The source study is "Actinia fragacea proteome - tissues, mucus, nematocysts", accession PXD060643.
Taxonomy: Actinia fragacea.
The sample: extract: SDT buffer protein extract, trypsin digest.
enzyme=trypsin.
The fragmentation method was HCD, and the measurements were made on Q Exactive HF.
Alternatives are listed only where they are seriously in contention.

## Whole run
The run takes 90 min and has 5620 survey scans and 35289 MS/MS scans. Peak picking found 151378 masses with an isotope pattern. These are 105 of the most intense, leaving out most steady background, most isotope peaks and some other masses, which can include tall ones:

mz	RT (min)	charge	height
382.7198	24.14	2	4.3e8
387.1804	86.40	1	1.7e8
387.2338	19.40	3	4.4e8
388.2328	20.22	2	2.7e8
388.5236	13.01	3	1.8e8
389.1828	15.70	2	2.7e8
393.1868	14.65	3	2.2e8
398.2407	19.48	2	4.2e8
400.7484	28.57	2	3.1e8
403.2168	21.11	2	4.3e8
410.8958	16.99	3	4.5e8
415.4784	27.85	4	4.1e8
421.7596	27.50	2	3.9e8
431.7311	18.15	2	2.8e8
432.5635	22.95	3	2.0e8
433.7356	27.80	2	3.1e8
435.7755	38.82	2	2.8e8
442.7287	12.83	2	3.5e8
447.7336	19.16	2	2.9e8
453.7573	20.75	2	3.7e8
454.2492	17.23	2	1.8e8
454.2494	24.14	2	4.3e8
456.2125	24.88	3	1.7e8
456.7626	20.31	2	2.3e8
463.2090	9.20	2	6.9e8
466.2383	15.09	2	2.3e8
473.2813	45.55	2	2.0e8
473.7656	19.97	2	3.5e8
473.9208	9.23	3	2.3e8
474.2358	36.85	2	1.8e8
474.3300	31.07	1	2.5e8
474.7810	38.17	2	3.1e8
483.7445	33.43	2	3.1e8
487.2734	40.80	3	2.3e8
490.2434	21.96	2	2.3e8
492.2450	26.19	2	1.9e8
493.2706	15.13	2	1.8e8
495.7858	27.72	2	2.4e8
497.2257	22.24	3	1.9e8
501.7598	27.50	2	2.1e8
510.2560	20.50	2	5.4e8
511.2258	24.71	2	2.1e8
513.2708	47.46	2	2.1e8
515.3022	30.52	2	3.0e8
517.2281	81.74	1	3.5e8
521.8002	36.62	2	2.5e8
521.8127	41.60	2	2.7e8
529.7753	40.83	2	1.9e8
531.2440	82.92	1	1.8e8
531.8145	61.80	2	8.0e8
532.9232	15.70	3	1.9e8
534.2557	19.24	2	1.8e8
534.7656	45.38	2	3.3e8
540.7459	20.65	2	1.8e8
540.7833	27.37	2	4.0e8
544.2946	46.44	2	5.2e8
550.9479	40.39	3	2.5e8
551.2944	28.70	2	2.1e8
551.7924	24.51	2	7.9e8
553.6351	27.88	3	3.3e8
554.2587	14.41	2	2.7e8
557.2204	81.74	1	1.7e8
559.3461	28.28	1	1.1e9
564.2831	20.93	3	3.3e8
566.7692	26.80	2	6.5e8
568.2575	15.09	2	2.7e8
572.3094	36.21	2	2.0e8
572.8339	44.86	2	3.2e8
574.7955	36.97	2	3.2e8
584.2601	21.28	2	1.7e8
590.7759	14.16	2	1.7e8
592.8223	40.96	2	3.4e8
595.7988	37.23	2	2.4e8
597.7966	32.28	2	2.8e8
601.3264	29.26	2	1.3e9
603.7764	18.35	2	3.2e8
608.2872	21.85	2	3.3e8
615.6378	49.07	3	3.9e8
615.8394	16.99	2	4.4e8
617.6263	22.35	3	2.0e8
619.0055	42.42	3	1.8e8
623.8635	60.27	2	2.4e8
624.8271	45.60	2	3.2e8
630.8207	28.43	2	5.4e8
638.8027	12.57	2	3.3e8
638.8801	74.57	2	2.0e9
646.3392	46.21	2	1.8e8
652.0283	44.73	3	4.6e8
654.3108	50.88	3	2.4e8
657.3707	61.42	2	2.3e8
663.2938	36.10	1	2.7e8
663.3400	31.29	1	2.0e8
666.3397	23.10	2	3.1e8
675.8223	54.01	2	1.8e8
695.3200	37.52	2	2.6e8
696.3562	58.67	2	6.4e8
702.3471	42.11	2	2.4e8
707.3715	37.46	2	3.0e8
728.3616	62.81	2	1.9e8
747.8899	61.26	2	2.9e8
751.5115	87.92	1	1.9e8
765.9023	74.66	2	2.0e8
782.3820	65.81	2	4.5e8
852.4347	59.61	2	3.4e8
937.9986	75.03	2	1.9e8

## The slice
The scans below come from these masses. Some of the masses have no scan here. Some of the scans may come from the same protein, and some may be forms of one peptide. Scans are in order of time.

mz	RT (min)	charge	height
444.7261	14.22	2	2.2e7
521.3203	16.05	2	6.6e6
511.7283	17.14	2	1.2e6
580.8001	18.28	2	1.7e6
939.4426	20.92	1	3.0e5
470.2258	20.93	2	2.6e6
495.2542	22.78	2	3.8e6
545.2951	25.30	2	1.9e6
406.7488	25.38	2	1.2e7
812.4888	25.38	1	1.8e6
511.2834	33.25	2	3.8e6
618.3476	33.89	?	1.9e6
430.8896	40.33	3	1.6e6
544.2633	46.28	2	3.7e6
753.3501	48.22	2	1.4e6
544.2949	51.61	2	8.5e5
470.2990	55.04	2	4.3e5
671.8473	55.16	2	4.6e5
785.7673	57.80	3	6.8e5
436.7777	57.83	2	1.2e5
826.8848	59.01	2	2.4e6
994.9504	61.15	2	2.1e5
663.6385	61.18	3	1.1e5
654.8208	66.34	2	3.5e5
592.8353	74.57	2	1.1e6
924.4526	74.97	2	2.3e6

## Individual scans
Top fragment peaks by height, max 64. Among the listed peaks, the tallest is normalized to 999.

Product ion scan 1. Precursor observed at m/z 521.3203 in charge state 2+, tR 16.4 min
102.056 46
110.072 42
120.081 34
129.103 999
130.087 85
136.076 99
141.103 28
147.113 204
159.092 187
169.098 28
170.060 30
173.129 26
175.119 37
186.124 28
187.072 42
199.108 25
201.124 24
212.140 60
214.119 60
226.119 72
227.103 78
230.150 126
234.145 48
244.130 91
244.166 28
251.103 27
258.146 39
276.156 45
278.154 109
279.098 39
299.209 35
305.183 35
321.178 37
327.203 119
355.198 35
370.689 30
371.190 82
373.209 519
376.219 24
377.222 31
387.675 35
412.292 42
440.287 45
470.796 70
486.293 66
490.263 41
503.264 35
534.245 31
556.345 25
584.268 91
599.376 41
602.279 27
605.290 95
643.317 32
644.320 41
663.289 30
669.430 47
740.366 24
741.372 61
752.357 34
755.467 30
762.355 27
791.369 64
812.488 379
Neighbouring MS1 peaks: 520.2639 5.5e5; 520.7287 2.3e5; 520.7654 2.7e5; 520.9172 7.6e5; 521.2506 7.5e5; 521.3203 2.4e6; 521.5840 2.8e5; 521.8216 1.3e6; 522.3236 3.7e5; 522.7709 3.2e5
Peak labels:
- y1-H2O, 129.10
- y3, 373.21
- y8, 812.49
- y1, 147.11
- b2, 230.15
- internal-GGVL, 327.20
- y1-NH3, 130.09
- y9^2+, 470.80
- y4, 486.29
- internal-GGV, 214.12
- b2-H2O, 212.14
- b7, 669.43
- imm. E, 102.06
- y2, 276.16
- y5, 599.38
- y2-H2O, 258.15
- y3-H2O, 355.20
- y7, 755.47
- b6, 556.35
Call: TKGGVLLPEK
Certainty: very high, 99%

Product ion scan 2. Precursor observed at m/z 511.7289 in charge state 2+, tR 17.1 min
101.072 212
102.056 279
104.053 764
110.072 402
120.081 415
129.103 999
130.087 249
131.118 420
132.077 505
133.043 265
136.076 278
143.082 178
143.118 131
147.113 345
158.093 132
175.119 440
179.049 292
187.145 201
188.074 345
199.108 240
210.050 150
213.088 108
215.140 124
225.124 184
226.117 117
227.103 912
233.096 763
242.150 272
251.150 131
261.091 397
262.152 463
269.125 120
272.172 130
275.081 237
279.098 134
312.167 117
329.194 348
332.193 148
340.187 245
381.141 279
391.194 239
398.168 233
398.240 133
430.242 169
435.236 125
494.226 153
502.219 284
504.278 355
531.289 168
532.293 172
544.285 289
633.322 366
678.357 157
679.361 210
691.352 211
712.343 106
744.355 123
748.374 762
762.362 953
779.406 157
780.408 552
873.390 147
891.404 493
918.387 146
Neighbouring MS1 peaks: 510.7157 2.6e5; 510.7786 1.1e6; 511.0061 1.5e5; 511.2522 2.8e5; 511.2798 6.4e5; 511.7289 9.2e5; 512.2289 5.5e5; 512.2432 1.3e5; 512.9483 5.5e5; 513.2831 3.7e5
Peak labels:
- y7, 748.37
- y1, 175.12
- imm. F, 120.08
- y3, 329.19
- y5, 544.29
- imm. C(cam), 133.04
- b2, 275.08
- y6, 691.35
- y4, 430.24
- y1-NH3, 158.09
- y3-NH3, 312.17
Call: NC(+57.02)GFNTPGR
Certainty: high, 95%

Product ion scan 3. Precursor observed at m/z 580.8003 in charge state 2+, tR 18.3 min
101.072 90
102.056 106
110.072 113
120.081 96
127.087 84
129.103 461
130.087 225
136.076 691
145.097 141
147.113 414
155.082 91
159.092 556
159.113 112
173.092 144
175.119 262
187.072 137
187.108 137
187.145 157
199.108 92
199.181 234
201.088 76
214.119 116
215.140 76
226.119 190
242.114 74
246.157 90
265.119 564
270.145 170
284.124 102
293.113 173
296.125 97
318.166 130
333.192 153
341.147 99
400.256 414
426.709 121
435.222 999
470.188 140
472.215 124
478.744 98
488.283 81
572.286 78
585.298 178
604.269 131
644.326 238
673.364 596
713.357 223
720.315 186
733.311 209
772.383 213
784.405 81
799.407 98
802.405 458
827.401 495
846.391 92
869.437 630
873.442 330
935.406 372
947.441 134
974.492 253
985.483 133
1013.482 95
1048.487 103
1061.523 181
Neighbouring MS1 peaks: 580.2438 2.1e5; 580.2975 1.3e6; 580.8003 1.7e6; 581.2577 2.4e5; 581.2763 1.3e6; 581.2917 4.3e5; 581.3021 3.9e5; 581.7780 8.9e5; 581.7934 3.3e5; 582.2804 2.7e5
Peak labels:
- y6, 673.36
- y7, 802.41
- y8, 873.44
- y1, 175.12
- y9, 974.49
- y10, 1061.52
- b3-H2O, 270.15
- b2, 187.11
- a2, 159.11
- imm. E, 102.06
- y9-H2O^2+, 478.74
- imm. Q, 101.07
- y2, 246.16
- y4, 488.28
- p-NH3^2+, 572.29
Call: VSTAEGQELAR
Certainty: very high, 99%

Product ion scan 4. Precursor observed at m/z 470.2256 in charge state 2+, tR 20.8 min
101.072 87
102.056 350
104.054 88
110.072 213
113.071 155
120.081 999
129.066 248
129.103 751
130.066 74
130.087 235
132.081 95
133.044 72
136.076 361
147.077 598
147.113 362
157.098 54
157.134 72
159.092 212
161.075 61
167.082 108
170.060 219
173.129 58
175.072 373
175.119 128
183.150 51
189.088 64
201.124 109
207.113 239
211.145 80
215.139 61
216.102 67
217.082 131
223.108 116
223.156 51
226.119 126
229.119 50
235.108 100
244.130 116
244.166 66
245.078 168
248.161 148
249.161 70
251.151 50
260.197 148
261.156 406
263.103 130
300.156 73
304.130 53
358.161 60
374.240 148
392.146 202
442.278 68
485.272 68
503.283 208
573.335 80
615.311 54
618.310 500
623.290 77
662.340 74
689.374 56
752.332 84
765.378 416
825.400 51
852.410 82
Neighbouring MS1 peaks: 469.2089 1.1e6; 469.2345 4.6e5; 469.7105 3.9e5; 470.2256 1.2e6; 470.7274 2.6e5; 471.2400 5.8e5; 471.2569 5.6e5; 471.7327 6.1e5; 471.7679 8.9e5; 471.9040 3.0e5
Peak labels:
- imm. F, 120.08
- y1-H2O, 129.10
- a2, 147.08
- y5, 618.31
- y6, 765.38
- y2, 261.16
- b2, 175.07
- y1, 147.11
- imm. E, 102.06
- internal-SF-CO, 207.11
- y1-NH3, 130.09
- y4, 503.28
- internal-FDE, 392.15
- internal-DE, 245.08
- y3, 374.24
- internal-DE-CO, 217.08
- internal-FD, 263.10
- y2-NH3, 244.13
- internal-SF, 235.11
- y7, 852.41
- y4-H2O, 485.27
- internal-DEI, 358.16
- b3-H2O, 304.13
Call: SSFDEINK
Certainty: very high, 99%

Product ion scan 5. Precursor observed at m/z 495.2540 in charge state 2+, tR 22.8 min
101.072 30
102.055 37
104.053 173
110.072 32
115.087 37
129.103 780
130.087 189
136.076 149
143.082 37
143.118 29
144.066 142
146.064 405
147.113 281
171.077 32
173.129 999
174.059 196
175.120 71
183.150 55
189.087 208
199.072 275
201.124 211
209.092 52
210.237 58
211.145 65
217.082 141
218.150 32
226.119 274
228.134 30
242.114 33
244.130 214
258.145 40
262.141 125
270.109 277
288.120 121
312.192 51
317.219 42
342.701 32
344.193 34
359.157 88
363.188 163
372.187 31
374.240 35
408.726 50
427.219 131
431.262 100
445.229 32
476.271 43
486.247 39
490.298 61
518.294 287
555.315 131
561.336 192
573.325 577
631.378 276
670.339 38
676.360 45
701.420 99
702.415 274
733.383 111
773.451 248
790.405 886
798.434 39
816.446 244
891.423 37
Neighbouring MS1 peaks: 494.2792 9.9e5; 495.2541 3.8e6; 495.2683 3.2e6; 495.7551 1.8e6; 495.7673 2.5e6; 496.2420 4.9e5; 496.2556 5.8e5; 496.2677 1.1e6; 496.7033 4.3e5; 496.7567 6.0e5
Peak labels:
- y1-H2O, 129.10
- y5, 573.33
- a1, 146.06
- y1, 147.11
- y7, 816.45
- y2-H2O, 244.13
- b1, 174.06
- y1-NH3, 130.09
- imm. M, 104.05
- y3, 363.19
- y5-H2O, 555.32
- internal-PLTD, 427.22
- y2, 262.14
- y6, 701.42
- internal-PLT, 312.19
- y7^2+, 408.73
- y4, 476.27
- p-H2O^2+, 486.25
- y7-H2O, 798.43
- y6-NH3^2+, 342.70
Call: (+42.01)-MDKPLTDK
Certainty: very high, 99%
Likely co-fragmented peptide: DTAALSGGGIK, charge 2, m/z 495.27; its peaks: b2 217.08, b3 288.12, y3 317.22, b4 359.16, y4 374.24, y5 431.26, y6 518.29, y7 631.38, y8 702.42, y9 773.45

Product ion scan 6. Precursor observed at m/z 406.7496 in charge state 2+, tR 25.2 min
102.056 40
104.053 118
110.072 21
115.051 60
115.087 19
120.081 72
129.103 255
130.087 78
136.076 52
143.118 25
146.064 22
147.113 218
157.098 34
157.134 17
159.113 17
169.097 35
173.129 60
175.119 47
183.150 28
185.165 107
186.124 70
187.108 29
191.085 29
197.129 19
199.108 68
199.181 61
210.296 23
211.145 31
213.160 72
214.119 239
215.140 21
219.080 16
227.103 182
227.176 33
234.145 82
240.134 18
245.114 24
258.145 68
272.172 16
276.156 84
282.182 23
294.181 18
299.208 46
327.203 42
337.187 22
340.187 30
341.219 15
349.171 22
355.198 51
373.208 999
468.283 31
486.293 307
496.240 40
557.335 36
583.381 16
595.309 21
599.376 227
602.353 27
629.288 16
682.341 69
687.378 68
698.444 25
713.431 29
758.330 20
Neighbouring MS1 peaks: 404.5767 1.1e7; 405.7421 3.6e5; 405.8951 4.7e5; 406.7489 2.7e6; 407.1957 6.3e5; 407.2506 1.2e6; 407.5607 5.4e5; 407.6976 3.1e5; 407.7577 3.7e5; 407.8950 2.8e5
Compared with scan 1, this peptide measures about 229.14 Da lighter. Recurring here: that scan's y1, y2, y3, y4 and y5. Moved by the same mass: scan 1's b6 to 327.20 (b4 here).
Peak labels:
- y3, 373.21
- y4, 486.29
- y1-H2O, 129.10
- b3, 214.12
- y5, 599.38
- y1, 147.11
- internal-PE, 227.10
- internal-VL-CO, 185.17
- y2, 276.16
- y1-NH3, 130.09
- internal-VL, 213.16
- a3, 186.12
- internal-PE-CO, 199.11
- y2-H2O, 258.15
- internal-LL-CO, 199.18
- b2, 115.05
- y3-H2O, 355.20
- a4, 299.21
- b4, 327.20
- imm. E, 102.06
- internal-GV, 157.10
- internal-LL, 227.18
- internal-LP, 211.15
- y4-H2O, 468.28
- internal-LPE, 340.19
- internal-LP-CO, 183.15
- y6, 698.44
Call: GGVLLPEK
Certainty: very high, 99%

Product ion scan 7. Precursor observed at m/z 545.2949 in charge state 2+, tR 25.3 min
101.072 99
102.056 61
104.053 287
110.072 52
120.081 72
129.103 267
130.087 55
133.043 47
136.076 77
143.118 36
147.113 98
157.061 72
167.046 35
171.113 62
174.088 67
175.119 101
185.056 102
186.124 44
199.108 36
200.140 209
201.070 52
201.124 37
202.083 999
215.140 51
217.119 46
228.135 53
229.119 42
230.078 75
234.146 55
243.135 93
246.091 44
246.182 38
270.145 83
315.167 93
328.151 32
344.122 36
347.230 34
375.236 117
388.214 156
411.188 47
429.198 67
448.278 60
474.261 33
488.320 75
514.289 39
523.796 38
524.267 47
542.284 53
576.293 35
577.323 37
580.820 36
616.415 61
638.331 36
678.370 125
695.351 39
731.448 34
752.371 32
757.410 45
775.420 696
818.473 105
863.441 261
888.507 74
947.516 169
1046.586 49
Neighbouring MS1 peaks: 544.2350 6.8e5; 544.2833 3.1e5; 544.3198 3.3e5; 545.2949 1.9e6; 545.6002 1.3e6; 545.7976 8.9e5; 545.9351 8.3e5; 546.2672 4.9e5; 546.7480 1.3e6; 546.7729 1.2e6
Peak labels:
- b2, 202.08
- y7, 775.42
- y1-H2O, 129.10
- internal-NL-CO, 200.14
- y7^2+, 388.21
- y6, 678.37
- b2-NH3, 185.06
- y1, 147.11
- b3, 315.17
- y8, 888.51
- internal-PTET, 429.20
- a2, 174.09
- internal-PT-CO, 171.11
- imm. E, 102.06
- y4, 448.28
- y2, 234.15
- y1-NH3, 130.09
- internal-NL, 228.14
- internal-PTETL, 542.28
- internal-TL, 215.14
- y2-NH3, 217.12
- y7-H2O, 757.41
- internal-LS, 201.12
- y5, 577.32
- internal-PT, 199.11
- y3, 347.23
- internal-PTE, 328.15
Call: SNLPTETLSK
Certainty: very high, 99%

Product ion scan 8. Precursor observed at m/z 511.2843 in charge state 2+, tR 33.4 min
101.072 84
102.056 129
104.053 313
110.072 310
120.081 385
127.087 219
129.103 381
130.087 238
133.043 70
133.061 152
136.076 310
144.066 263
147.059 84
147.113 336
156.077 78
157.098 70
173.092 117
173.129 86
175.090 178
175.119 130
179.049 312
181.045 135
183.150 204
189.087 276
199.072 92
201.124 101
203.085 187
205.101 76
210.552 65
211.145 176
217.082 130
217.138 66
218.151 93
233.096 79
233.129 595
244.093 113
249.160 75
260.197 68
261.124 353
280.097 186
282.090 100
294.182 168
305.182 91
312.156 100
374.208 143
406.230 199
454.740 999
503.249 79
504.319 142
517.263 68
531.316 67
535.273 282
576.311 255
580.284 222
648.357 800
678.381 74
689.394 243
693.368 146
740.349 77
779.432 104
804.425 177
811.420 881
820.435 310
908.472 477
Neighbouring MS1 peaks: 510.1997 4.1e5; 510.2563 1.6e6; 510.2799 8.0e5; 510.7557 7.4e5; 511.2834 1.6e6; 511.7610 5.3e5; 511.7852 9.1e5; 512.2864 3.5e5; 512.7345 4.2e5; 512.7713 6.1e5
Peak labels:
- y8^2+, 454.74
- y7, 811.42
- y6, 648.36
- internal-PY-CO, 233.13
- y8, 908.47
- y1-H2O, 129.10
- internal-PY, 261.12
- y1, 147.11
- imm. Y, 136.08
- y5, 535.27
- internal-TS, 189.09
- y1-NH3, 130.09
- a2, 183.15
- y4, 406.23
- b2, 211.15
- b3, 374.21
- imm. E, 102.06
- y2-NH3, 201.12
- y2, 218.15
- y3, 305.18
- internal-PYLE, 503.25
- y5-H2O, 517.26
Call: IPYLETSAK
Certainty: very high, 99%

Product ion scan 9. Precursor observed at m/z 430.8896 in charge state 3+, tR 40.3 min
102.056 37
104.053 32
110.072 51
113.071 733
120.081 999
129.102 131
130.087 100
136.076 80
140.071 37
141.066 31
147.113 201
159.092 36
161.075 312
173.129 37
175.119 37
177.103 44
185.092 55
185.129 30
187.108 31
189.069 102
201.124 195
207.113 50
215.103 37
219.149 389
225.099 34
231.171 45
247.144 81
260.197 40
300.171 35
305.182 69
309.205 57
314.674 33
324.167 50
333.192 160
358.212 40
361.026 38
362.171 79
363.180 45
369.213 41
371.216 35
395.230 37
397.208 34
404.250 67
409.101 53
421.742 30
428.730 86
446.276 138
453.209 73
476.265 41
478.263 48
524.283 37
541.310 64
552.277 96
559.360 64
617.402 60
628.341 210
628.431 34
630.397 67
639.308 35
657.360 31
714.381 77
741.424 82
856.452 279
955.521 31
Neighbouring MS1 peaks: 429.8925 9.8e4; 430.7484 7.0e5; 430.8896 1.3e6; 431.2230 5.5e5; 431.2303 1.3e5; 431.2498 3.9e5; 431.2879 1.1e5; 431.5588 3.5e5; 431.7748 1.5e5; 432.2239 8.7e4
Peak labels:
- imm. F, 120.08
- internal-FV-CO, 219.15
- a2, 161.08
- y8, 856.45
- y6, 628.34
- y1, 147.11
- y2-NH3, 201.12
- y1-H2O, 129.10
- b2, 189.07
- y1-NH3, 130.09
- y8^2+, 428.73
- y7, 741.42
- internal-FV, 247.14
- internal-FVD, 362.17
- internal-DISH, 453.21
- y3, 305.18
- y4, 404.25
- y5, 541.31
- imm. H, 110.07
- internal-SHV, 324.17
- y9^2+, 478.26
- internal-VD, 215.10
- y5-NH3, 524.28
- y7^2+, 371.22
- internal-SH, 225.10
- y6^2+, 314.67
- imm. M, 104.05
- y9, 955.52
- internal-VS, 187.11
Call: GMFVDISHVSAK
Certainty: very high, 99%

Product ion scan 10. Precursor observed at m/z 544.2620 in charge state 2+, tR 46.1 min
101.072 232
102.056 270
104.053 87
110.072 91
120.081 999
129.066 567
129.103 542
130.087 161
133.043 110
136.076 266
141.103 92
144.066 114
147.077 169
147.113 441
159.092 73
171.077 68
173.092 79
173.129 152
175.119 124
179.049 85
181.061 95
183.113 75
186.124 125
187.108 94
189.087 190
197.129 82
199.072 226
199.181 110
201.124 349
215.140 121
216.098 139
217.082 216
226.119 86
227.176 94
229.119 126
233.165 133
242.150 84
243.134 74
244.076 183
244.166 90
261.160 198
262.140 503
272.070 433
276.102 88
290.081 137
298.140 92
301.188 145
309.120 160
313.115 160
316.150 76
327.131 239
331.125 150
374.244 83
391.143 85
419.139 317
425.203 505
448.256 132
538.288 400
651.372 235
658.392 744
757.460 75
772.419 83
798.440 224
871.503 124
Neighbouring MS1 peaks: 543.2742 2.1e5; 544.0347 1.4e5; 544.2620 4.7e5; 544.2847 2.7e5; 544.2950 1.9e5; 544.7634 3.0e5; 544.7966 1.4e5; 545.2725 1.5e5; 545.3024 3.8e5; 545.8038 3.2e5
Peak labels:
- imm. F, 120.08
- y1-H2O, 129.10
- y3, 425.20
- y2, 262.14
- y1, 147.11
- b2-H2O, 272.07
- y4, 538.29
- b3-H2O, 419.14
- a1, 102.06
- imm. Y, 136.08
- y5, 651.37
- y6, 798.44
- y1-NH3, 130.09
- b2, 290.08
- imm. C(cam), 133.04
- internal-FLL, 374.24
Call: EC(+57.02)FLLYDK
Certainty: very high, 99%

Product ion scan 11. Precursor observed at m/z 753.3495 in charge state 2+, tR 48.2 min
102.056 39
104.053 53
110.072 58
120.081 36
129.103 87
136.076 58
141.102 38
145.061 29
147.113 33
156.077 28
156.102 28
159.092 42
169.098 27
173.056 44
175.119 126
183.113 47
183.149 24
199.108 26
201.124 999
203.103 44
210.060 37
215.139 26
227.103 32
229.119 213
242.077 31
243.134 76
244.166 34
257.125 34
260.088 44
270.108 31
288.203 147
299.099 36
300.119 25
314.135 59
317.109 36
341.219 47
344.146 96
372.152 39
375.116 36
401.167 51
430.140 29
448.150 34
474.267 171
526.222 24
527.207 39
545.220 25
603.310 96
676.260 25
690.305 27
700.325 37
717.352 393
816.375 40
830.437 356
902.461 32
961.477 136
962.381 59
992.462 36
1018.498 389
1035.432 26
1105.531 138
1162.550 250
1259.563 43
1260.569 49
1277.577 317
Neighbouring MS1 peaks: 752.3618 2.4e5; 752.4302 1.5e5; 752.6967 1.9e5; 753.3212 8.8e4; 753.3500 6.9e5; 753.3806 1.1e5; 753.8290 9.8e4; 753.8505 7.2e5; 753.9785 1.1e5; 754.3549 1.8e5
Peak labels:
- a2, 201.12
- y6, 717.35
- y9, 1018.50
- y7, 830.44
- y12, 1277.58
- y11, 1162.55
- b2, 229.12
- y4, 474.27
- y2, 288.20
- y10, 1105.53
- y8, 961.48
- y1, 175.12
- b3, 344.15
- y5, 603.31
- internal-EL, 243.13
- imm. M, 104.05
- b4, 401.17
- y12-H2O iso1, 1260.57
- internal-DGS, 260.09
- internal-DG, 173.06
- y12-H2O, 1259.56
- imm. E, 102.06
- b6-H2O, 527.21
- y6-NH3, 700.33
- internal-DGSG, 317.11
- internal-DGS-H2O, 242.08
- internal-GS, 145.06
- internal-EL-CO, 215.14
- b6, 545.22
- b7, 676.26
Call: DIDGSGMINEGELR
Certainty: very high, 99%

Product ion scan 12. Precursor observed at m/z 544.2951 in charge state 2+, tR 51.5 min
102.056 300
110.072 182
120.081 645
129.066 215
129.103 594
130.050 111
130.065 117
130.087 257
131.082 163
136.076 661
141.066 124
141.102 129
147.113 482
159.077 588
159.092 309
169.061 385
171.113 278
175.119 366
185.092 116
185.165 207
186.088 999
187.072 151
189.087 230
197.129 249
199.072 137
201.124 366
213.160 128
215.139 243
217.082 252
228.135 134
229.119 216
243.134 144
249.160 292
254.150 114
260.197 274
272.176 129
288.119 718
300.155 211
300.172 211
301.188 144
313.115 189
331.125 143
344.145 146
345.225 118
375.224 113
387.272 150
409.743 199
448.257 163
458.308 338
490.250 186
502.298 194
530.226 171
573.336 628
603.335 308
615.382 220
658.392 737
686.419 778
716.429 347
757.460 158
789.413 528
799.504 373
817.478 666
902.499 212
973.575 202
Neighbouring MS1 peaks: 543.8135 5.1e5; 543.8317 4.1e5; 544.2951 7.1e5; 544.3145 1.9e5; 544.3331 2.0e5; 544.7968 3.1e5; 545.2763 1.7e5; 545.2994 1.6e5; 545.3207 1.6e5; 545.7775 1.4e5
Peak labels:
- b2, 186.09
- y1-H2O, 129.10
- y6, 789.41
- y1, 147.11
- b2-NH3, 169.06
- imm. W, 159.09
- y5, 603.34
- y2, 260.20
- y1-NH3, 130.09
- y7, 902.50
- y4, 490.25
- internal-WLDD, 530.23
- internal-LDD, 344.15
- y3, 375.22
Call: GQIWLDDIK
Certainty: very high, 99%

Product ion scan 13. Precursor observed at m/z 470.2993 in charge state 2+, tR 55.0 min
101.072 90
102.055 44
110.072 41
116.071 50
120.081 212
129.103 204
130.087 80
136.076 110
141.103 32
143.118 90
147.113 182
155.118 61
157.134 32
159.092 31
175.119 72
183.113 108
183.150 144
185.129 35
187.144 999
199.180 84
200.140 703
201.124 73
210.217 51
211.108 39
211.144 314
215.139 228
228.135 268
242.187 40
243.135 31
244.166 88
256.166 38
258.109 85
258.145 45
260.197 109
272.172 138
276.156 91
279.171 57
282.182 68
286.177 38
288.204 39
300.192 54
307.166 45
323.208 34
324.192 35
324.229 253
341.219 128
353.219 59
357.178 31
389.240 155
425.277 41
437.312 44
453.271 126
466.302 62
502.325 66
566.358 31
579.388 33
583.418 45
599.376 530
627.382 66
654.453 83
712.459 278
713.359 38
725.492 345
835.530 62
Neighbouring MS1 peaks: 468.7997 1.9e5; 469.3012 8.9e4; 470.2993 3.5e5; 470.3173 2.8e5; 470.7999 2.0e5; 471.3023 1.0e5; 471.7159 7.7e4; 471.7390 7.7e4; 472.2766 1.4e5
Peak labels:
- a2, 200.14
- y5, 599.38
- y6, 712.46
- b2, 228.14
- internal-LLP, 324.23
- y1-H2O, 129.10
- y1, 147.11
- y3, 389.24
- b3, 341.22
- internal-PLLE, 453.27
- y2, 276.16
- y1-NH3, 130.09
- y4, 502.33
- y5^2+, 300.19
- y2-H2O, 258.15
- internal-LLPL, 437.31
- imm. E, 102.06
- b2-NH3, 211.11
- b3-NH3, 324.19
- b3-H2O, 323.21
Call: NLLPLLEK
Certainty: very high, 99%

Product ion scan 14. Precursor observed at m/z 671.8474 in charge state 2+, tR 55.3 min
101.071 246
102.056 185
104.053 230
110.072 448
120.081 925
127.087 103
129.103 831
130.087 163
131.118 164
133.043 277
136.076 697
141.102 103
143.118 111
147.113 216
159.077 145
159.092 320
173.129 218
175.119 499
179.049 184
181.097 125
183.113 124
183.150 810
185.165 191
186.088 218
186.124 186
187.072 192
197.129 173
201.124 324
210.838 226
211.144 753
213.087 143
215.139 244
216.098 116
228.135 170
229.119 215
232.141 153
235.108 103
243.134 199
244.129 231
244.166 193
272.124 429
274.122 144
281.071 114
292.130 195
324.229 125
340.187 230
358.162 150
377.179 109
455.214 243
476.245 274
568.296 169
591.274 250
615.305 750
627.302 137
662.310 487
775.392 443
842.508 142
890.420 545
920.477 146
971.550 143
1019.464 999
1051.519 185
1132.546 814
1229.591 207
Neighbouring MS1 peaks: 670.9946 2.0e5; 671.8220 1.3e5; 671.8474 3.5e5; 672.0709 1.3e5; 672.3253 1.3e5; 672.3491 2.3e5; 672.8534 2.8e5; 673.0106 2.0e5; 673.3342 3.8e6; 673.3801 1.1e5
Peak labels:
- y9, 1019.46
- y10, 1132.55
- a2, 183.15
- b2, 211.14
- y11^2+, 615.31
- y8, 890.42
- y1, 175.12
- y6, 662.31
- y7, 775.39
- y4, 476.25
- y5, 591.27
- internal-PLED, 455.21
- internal-PLE, 340.19
- y11, 1229.59
- imm. E, 102.06
- b5, 568.30
- internal-LED, 358.16
- b3, 324.23
- y3, 377.18
Call: LPLEDLADVSDR
Certainty: very high, 99%

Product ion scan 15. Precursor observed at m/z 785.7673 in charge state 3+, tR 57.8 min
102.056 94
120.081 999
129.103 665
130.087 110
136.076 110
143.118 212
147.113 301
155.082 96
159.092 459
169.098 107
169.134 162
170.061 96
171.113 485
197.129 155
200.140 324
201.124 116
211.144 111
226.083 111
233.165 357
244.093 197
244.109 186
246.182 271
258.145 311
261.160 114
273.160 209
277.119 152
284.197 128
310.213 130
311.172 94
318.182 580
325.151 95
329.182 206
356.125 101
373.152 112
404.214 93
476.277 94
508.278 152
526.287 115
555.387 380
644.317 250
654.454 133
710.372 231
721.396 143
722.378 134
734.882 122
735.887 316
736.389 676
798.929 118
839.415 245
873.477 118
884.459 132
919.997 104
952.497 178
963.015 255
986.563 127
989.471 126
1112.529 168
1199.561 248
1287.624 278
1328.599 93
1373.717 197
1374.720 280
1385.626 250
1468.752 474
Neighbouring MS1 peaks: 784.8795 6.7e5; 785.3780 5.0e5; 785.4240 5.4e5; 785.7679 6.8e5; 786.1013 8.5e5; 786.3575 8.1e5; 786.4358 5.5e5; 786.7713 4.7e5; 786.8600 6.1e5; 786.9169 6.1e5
Peak labels:
- imm. F, 120.08
- y1-H2O, 129.10
- b3, 318.18
- b2, 171.11
- y13, 1468.75
- y5, 555.39
- internal-SAV, 258.15
- y1, 147.11
- y2, 246.18
- y18^2+, 963.02
- a2, 143.12
- internal-SAVA, 329.18
- y6, 654.45
- internal-VPL, 310.21
- y13^2+, 734.88
- y14^2+, 798.93
- y1-NH3, 130.09
- imm. E, 102.06
Call: VAFISAVAKPETEDQDVPLVVK
Certainty: high, 90%

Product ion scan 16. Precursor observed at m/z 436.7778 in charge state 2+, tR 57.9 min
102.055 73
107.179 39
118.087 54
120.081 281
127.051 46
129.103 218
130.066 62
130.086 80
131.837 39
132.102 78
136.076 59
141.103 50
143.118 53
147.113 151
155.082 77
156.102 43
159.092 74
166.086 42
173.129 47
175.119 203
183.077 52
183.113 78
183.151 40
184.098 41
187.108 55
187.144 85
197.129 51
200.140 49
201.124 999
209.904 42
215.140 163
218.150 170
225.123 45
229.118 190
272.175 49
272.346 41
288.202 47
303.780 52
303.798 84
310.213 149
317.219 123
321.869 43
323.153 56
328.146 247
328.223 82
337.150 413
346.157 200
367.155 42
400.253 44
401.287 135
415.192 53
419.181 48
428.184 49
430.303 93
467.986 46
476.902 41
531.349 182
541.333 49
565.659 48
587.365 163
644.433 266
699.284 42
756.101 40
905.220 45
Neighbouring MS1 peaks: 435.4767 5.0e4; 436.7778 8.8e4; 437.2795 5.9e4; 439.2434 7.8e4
Peak labels:
- a2, 201.12
- y6, 644.43
- y1-H2O, 129.10
- b2, 229.12
- y5, 531.35
- y2, 218.15
- y1, 147.11
- internal-LLT-H2O, 310.21
- y3, 317.22
- y4, 430.30
- internal-LLT, 328.22
- y1-NH3, 130.09
- y2-H2O, 200.14
Call: DLLTLVAK
Certainty: very high, 99%

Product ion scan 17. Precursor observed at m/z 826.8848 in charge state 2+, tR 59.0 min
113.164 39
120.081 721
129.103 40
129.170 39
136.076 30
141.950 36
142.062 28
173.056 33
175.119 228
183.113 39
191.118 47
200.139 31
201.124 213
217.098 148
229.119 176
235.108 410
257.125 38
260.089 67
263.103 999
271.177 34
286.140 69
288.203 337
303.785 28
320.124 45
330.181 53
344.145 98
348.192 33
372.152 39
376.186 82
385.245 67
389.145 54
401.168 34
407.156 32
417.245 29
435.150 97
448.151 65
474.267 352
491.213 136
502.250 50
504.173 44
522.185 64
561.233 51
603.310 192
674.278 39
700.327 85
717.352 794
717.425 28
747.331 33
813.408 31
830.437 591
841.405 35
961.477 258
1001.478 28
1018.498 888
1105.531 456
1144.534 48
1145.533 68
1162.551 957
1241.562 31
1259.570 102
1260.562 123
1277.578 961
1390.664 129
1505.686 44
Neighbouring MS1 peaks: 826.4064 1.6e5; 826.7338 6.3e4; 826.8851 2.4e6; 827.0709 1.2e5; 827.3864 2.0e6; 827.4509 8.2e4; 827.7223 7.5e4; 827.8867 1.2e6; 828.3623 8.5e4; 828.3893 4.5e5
Compared with scan 11, this peptide measures about 147.07 Da heavier. Recurring here: that scan's y5, y6, y7, y8, y9, y10, y11 and y12. Moved by the same mass: scan 11's b2 to 376.19 (b3 here), b3 to 491.21 (b4 here).
Peak labels:
- b2, 263.10
- y12, 1277.58
- y11, 1162.55
- y9, 1018.50
- y6, 717.35
- imm. F, 120.08
- y7, 830.44
- y10, 1105.53
- a2, 235.11
- y4, 474.27
- y2, 288.20
- y8, 961.48
- y1, 175.12
- internal-DI-CO, 201.12
- y5, 603.31
- internal-DI, 229.12
- b4, 491.21
- y13, 1390.66
- y12-NH3, 1260.56
- y12-H2O, 1259.57
- internal-DID, 344.15
- y6-NH3, 700.33
- b3, 376.19
- internal-IDG, 286.14
- y11-NH3, 1145.53
- internal-DGS, 260.09
- y11-H2O, 1144.53
- y14, 1505.69
- b7-H2O, 674.28
- internal-DIDG, 401.17
- y2-NH3, 271.18
- internal-DG, 173.06
- a3, 348.19
- y7-NH3, 813.41
- y3, 417.25
- y9-NH3, 1001.48
Call: FDIDGSGMINEGELR
Certainty: very high, 99%

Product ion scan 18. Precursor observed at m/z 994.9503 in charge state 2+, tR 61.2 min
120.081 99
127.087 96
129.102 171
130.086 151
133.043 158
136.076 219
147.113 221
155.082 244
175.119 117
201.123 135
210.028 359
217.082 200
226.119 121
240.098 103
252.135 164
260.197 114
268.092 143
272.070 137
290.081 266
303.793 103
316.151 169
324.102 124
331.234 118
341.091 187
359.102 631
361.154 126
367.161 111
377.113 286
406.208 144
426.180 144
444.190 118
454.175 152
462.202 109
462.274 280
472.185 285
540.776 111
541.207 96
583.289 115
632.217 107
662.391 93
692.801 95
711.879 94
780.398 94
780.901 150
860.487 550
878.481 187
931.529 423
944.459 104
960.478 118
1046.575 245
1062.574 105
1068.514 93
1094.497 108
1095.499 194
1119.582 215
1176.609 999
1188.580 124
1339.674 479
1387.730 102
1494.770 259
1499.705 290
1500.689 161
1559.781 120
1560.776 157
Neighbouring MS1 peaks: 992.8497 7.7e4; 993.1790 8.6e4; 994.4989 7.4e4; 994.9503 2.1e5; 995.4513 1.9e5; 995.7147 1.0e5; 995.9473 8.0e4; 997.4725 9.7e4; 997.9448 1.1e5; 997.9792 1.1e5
Peak labels:
- y12, 1176.61
- b3-H2O, 359.10
- y8, 860.49
- y13, 1339.67
- y9, 931.53
- y14, 1499.71
- b3, 377.11
- b4-H2O, 472.19
- y4, 462.27
- b2, 290.08
- y1, 147.11
- imm. Y, 136.08
- y11, 1119.58
- y1-H2O, 129.10
- imm. C(cam), 133.04
- y1-NH3, 130.09
- b2-H2O, 272.07
- internal-SL, 201.12
- internal-C(+57.02)SL, 361.15
- internal-C(+57.02)Y, 324.10
- y3, 331.23
- y2, 260.20
- b5-H2O, 632.22
- y10, 1062.57
- y6, 662.39
Call: EC(+57.02)SLC(+57.02)YGGMAPTTVMALK
Certainty: very high, 99%

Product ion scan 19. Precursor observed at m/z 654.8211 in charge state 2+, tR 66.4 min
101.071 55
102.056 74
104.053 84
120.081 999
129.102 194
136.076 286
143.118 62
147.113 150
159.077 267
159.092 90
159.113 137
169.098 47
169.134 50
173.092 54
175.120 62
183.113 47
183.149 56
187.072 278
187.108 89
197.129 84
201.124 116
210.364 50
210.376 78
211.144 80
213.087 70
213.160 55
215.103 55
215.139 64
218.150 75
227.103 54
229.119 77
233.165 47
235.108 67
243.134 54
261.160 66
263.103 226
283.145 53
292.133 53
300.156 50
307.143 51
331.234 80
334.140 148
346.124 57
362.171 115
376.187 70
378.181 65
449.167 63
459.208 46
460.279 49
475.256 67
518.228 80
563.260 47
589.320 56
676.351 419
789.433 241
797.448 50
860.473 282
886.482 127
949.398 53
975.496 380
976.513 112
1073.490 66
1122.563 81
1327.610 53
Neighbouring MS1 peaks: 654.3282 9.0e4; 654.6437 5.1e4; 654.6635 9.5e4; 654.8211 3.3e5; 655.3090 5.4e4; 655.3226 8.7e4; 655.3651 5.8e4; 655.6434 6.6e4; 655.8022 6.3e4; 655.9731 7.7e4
Peak labels:
- imm. F, 120.08
- y6, 676.35
- y9, 975.50
- y8, 860.47
- b2, 187.07
- a2, 159.08
- y7, 789.43
- internal-FD, 263.10
- y1-H2O, 129.10
- y1, 147.11
- b3, 334.14
- y2-NH3, 201.12
- y10, 1122.56
- y3, 331.23
- y2, 218.15
- imm. E, 102.06
- internal-FD-CO, 235.11
- internal-EL-CO, 215.14
- b4, 449.17
- internal-SEE, 346.12
- y5, 589.32
- internal-EL, 243.13
- internal-DAL, 300.16
- y4, 460.28
- internal-LSEE, 459.21
Call: DAFDALSEELAK
Certainty: very high, 99%

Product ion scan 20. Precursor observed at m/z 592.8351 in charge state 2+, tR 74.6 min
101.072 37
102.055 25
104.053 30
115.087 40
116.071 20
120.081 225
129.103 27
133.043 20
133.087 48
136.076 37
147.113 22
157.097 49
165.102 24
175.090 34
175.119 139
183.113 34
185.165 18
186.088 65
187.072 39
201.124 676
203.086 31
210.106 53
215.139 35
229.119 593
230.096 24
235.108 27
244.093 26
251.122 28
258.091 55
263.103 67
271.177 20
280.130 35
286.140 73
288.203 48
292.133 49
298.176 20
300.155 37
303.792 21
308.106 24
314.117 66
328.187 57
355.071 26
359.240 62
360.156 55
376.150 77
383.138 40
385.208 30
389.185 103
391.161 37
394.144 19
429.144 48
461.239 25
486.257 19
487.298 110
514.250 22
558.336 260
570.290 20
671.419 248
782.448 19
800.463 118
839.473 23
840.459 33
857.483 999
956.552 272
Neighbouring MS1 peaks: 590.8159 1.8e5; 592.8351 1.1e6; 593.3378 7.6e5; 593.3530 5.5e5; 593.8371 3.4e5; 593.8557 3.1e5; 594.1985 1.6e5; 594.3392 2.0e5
Peak labels: none
Call: no peptide assigned

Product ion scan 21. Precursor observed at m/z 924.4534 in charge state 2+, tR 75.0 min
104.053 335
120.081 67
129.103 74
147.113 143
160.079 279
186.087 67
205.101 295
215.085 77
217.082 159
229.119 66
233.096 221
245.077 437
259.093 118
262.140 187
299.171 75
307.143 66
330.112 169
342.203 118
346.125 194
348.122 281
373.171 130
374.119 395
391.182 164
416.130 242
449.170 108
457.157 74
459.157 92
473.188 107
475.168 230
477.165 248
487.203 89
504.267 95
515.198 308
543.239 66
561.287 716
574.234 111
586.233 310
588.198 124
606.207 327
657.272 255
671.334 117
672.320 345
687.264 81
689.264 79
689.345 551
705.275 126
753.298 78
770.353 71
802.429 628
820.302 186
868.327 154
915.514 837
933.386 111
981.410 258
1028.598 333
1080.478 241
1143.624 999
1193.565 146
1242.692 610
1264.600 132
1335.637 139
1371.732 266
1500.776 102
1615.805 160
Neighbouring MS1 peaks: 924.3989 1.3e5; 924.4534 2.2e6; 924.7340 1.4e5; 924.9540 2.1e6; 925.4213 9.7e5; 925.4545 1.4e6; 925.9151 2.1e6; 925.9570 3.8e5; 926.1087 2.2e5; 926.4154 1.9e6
Peak labels: none
Call: unknown

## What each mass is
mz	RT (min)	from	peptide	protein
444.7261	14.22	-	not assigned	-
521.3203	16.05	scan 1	TKGGVLLPEK	10 kDa heat shock protein, mitochondrial (A0A6P8I6K1)
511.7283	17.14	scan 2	NC(+57.02)GFNTPGR	Uncharacterized protein LOC116303758 isoform X1 (A0A6P8ISA7)
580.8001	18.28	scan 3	VSTAEGQELAR	Ras-like protein RAS2 (A0A6P8H372)
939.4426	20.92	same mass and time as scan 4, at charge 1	SSFDEINK	Ras-like protein RAS2 (A0A6P8H372)
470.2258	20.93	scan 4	SSFDEINK	Ras-like protein RAS2 (A0A6P8H372)
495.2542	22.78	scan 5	(+42.01)-MDKPLTDK	Myosin-2 essential light chain-like (A0A6P8IXX1)
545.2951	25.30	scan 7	SNLPTETLSK	RalBP1-associated Eps domain-containing protein 1-like isoform X1 (A0A6P8ISF7)
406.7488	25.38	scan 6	GGVLLPEK	10 kDa heat shock protein, mitochondrial (A0A6P8I6K1)
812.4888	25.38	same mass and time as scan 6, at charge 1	GGVLLPEK	10 kDa heat shock protein, mitochondrial (A0A6P8I6K1)
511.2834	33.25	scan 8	IPYLETSAK	Ras-like protein RAS2 (A0A6P8H372)
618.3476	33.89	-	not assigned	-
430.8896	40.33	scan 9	GMFVDISHVSAK	Dipeptidase (A0A6P8IF81)
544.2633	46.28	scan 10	EC(+57.02)FLLYDK	Myosin-2 essential light chain-like (A0A6P8IXX1)
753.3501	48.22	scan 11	DIDGSGMINEGELR	Myosin-2 essential light chain-like (A0A6P8IXX1)
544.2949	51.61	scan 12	GQIWLDDIK	Uncharacterized protein LOC116303758 isoform X1 (A0A6P8ISA7)
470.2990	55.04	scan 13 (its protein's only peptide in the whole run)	NLLPLLEK	Soluble interferon alpha/beta receptor OPG204 (A0A1D8RAC8) (rests on one peptide)
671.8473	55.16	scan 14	LPLEDLADVSDR	Uncharacterized protein LOC116305230 (A0A6P8IUI6)
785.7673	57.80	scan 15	VAFISAVAKPETEDQDVPLVVK	Dolichyl-diphosphooligosaccharide--protein glycosyltransferase subunit 1 (A0A6P8HEY9)
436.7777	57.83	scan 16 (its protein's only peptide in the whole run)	DLLTLVAK	Xanthine dehydrogenase/oxidase-like (A0A6P8ICI0) (rests on one peptide)
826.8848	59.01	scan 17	FDIDGSGMINEGELR	Myosin-2 essential light chain-like (A0A6P8IXX1)
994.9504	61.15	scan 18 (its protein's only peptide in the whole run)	EC(+57.02)SLC(+57.02)YGGMAPTTVMALK	xanthine dehydrogenase (A0A6P8J3E6) (rests on one peptide)
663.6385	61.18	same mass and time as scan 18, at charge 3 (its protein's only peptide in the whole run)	EC(+57.02)SLC(+57.02)YGGMAPTTVMALK	xanthine dehydrogenase (A0A6P8J3E6) (rests on one peptide)
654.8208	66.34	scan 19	DAFDALSEELAK	Uncharacterized protein LOC116305230 (A0A6P8IUI6)
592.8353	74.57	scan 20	not assigned	-
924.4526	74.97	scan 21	not assigned	-

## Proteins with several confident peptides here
- Scans 1 and 6: 2 peptides of 10 kDa heat shock protein, mitochondrial (LOC116296732, A0A6P8I6K1, Actinia tenebrosa). These scans cover residues 26-35 of its 101 residues.
- Scans 2 and 12: 2 peptides of Uncharacterized protein LOC116303758 isoform X1 (LOC116303758, A0A6P8ISA7, Actinia tenebrosa). These scans cover residues 675-683 and 919-927 of its 1962 residues.
- Scans 3, 4 and 8: 3 peptides of Ras-like protein RAS2 (LOC116288200, A0A6P8H372, Actinia tenebrosa). These scans cover residues 96-103, 134-144 and 148-156 of its 196 residues.
- Scans 5, 10, 11 and 17: 4 peptides of Myosin-2 essential light chain-like (LOC116306084, A0A6P8IXX1, Actinia tenebrosa). These scans cover residues 1-8, 15-22 and 95-109 of its 150 residues.
- Scans 14 and 19: 2 peptides of Uncharacterized protein LOC116305230 (LOC116305230, A0A6P8IUI6, Actinia tenebrosa). These scans cover residues 175-186 and 547-558 of its 1097 residues.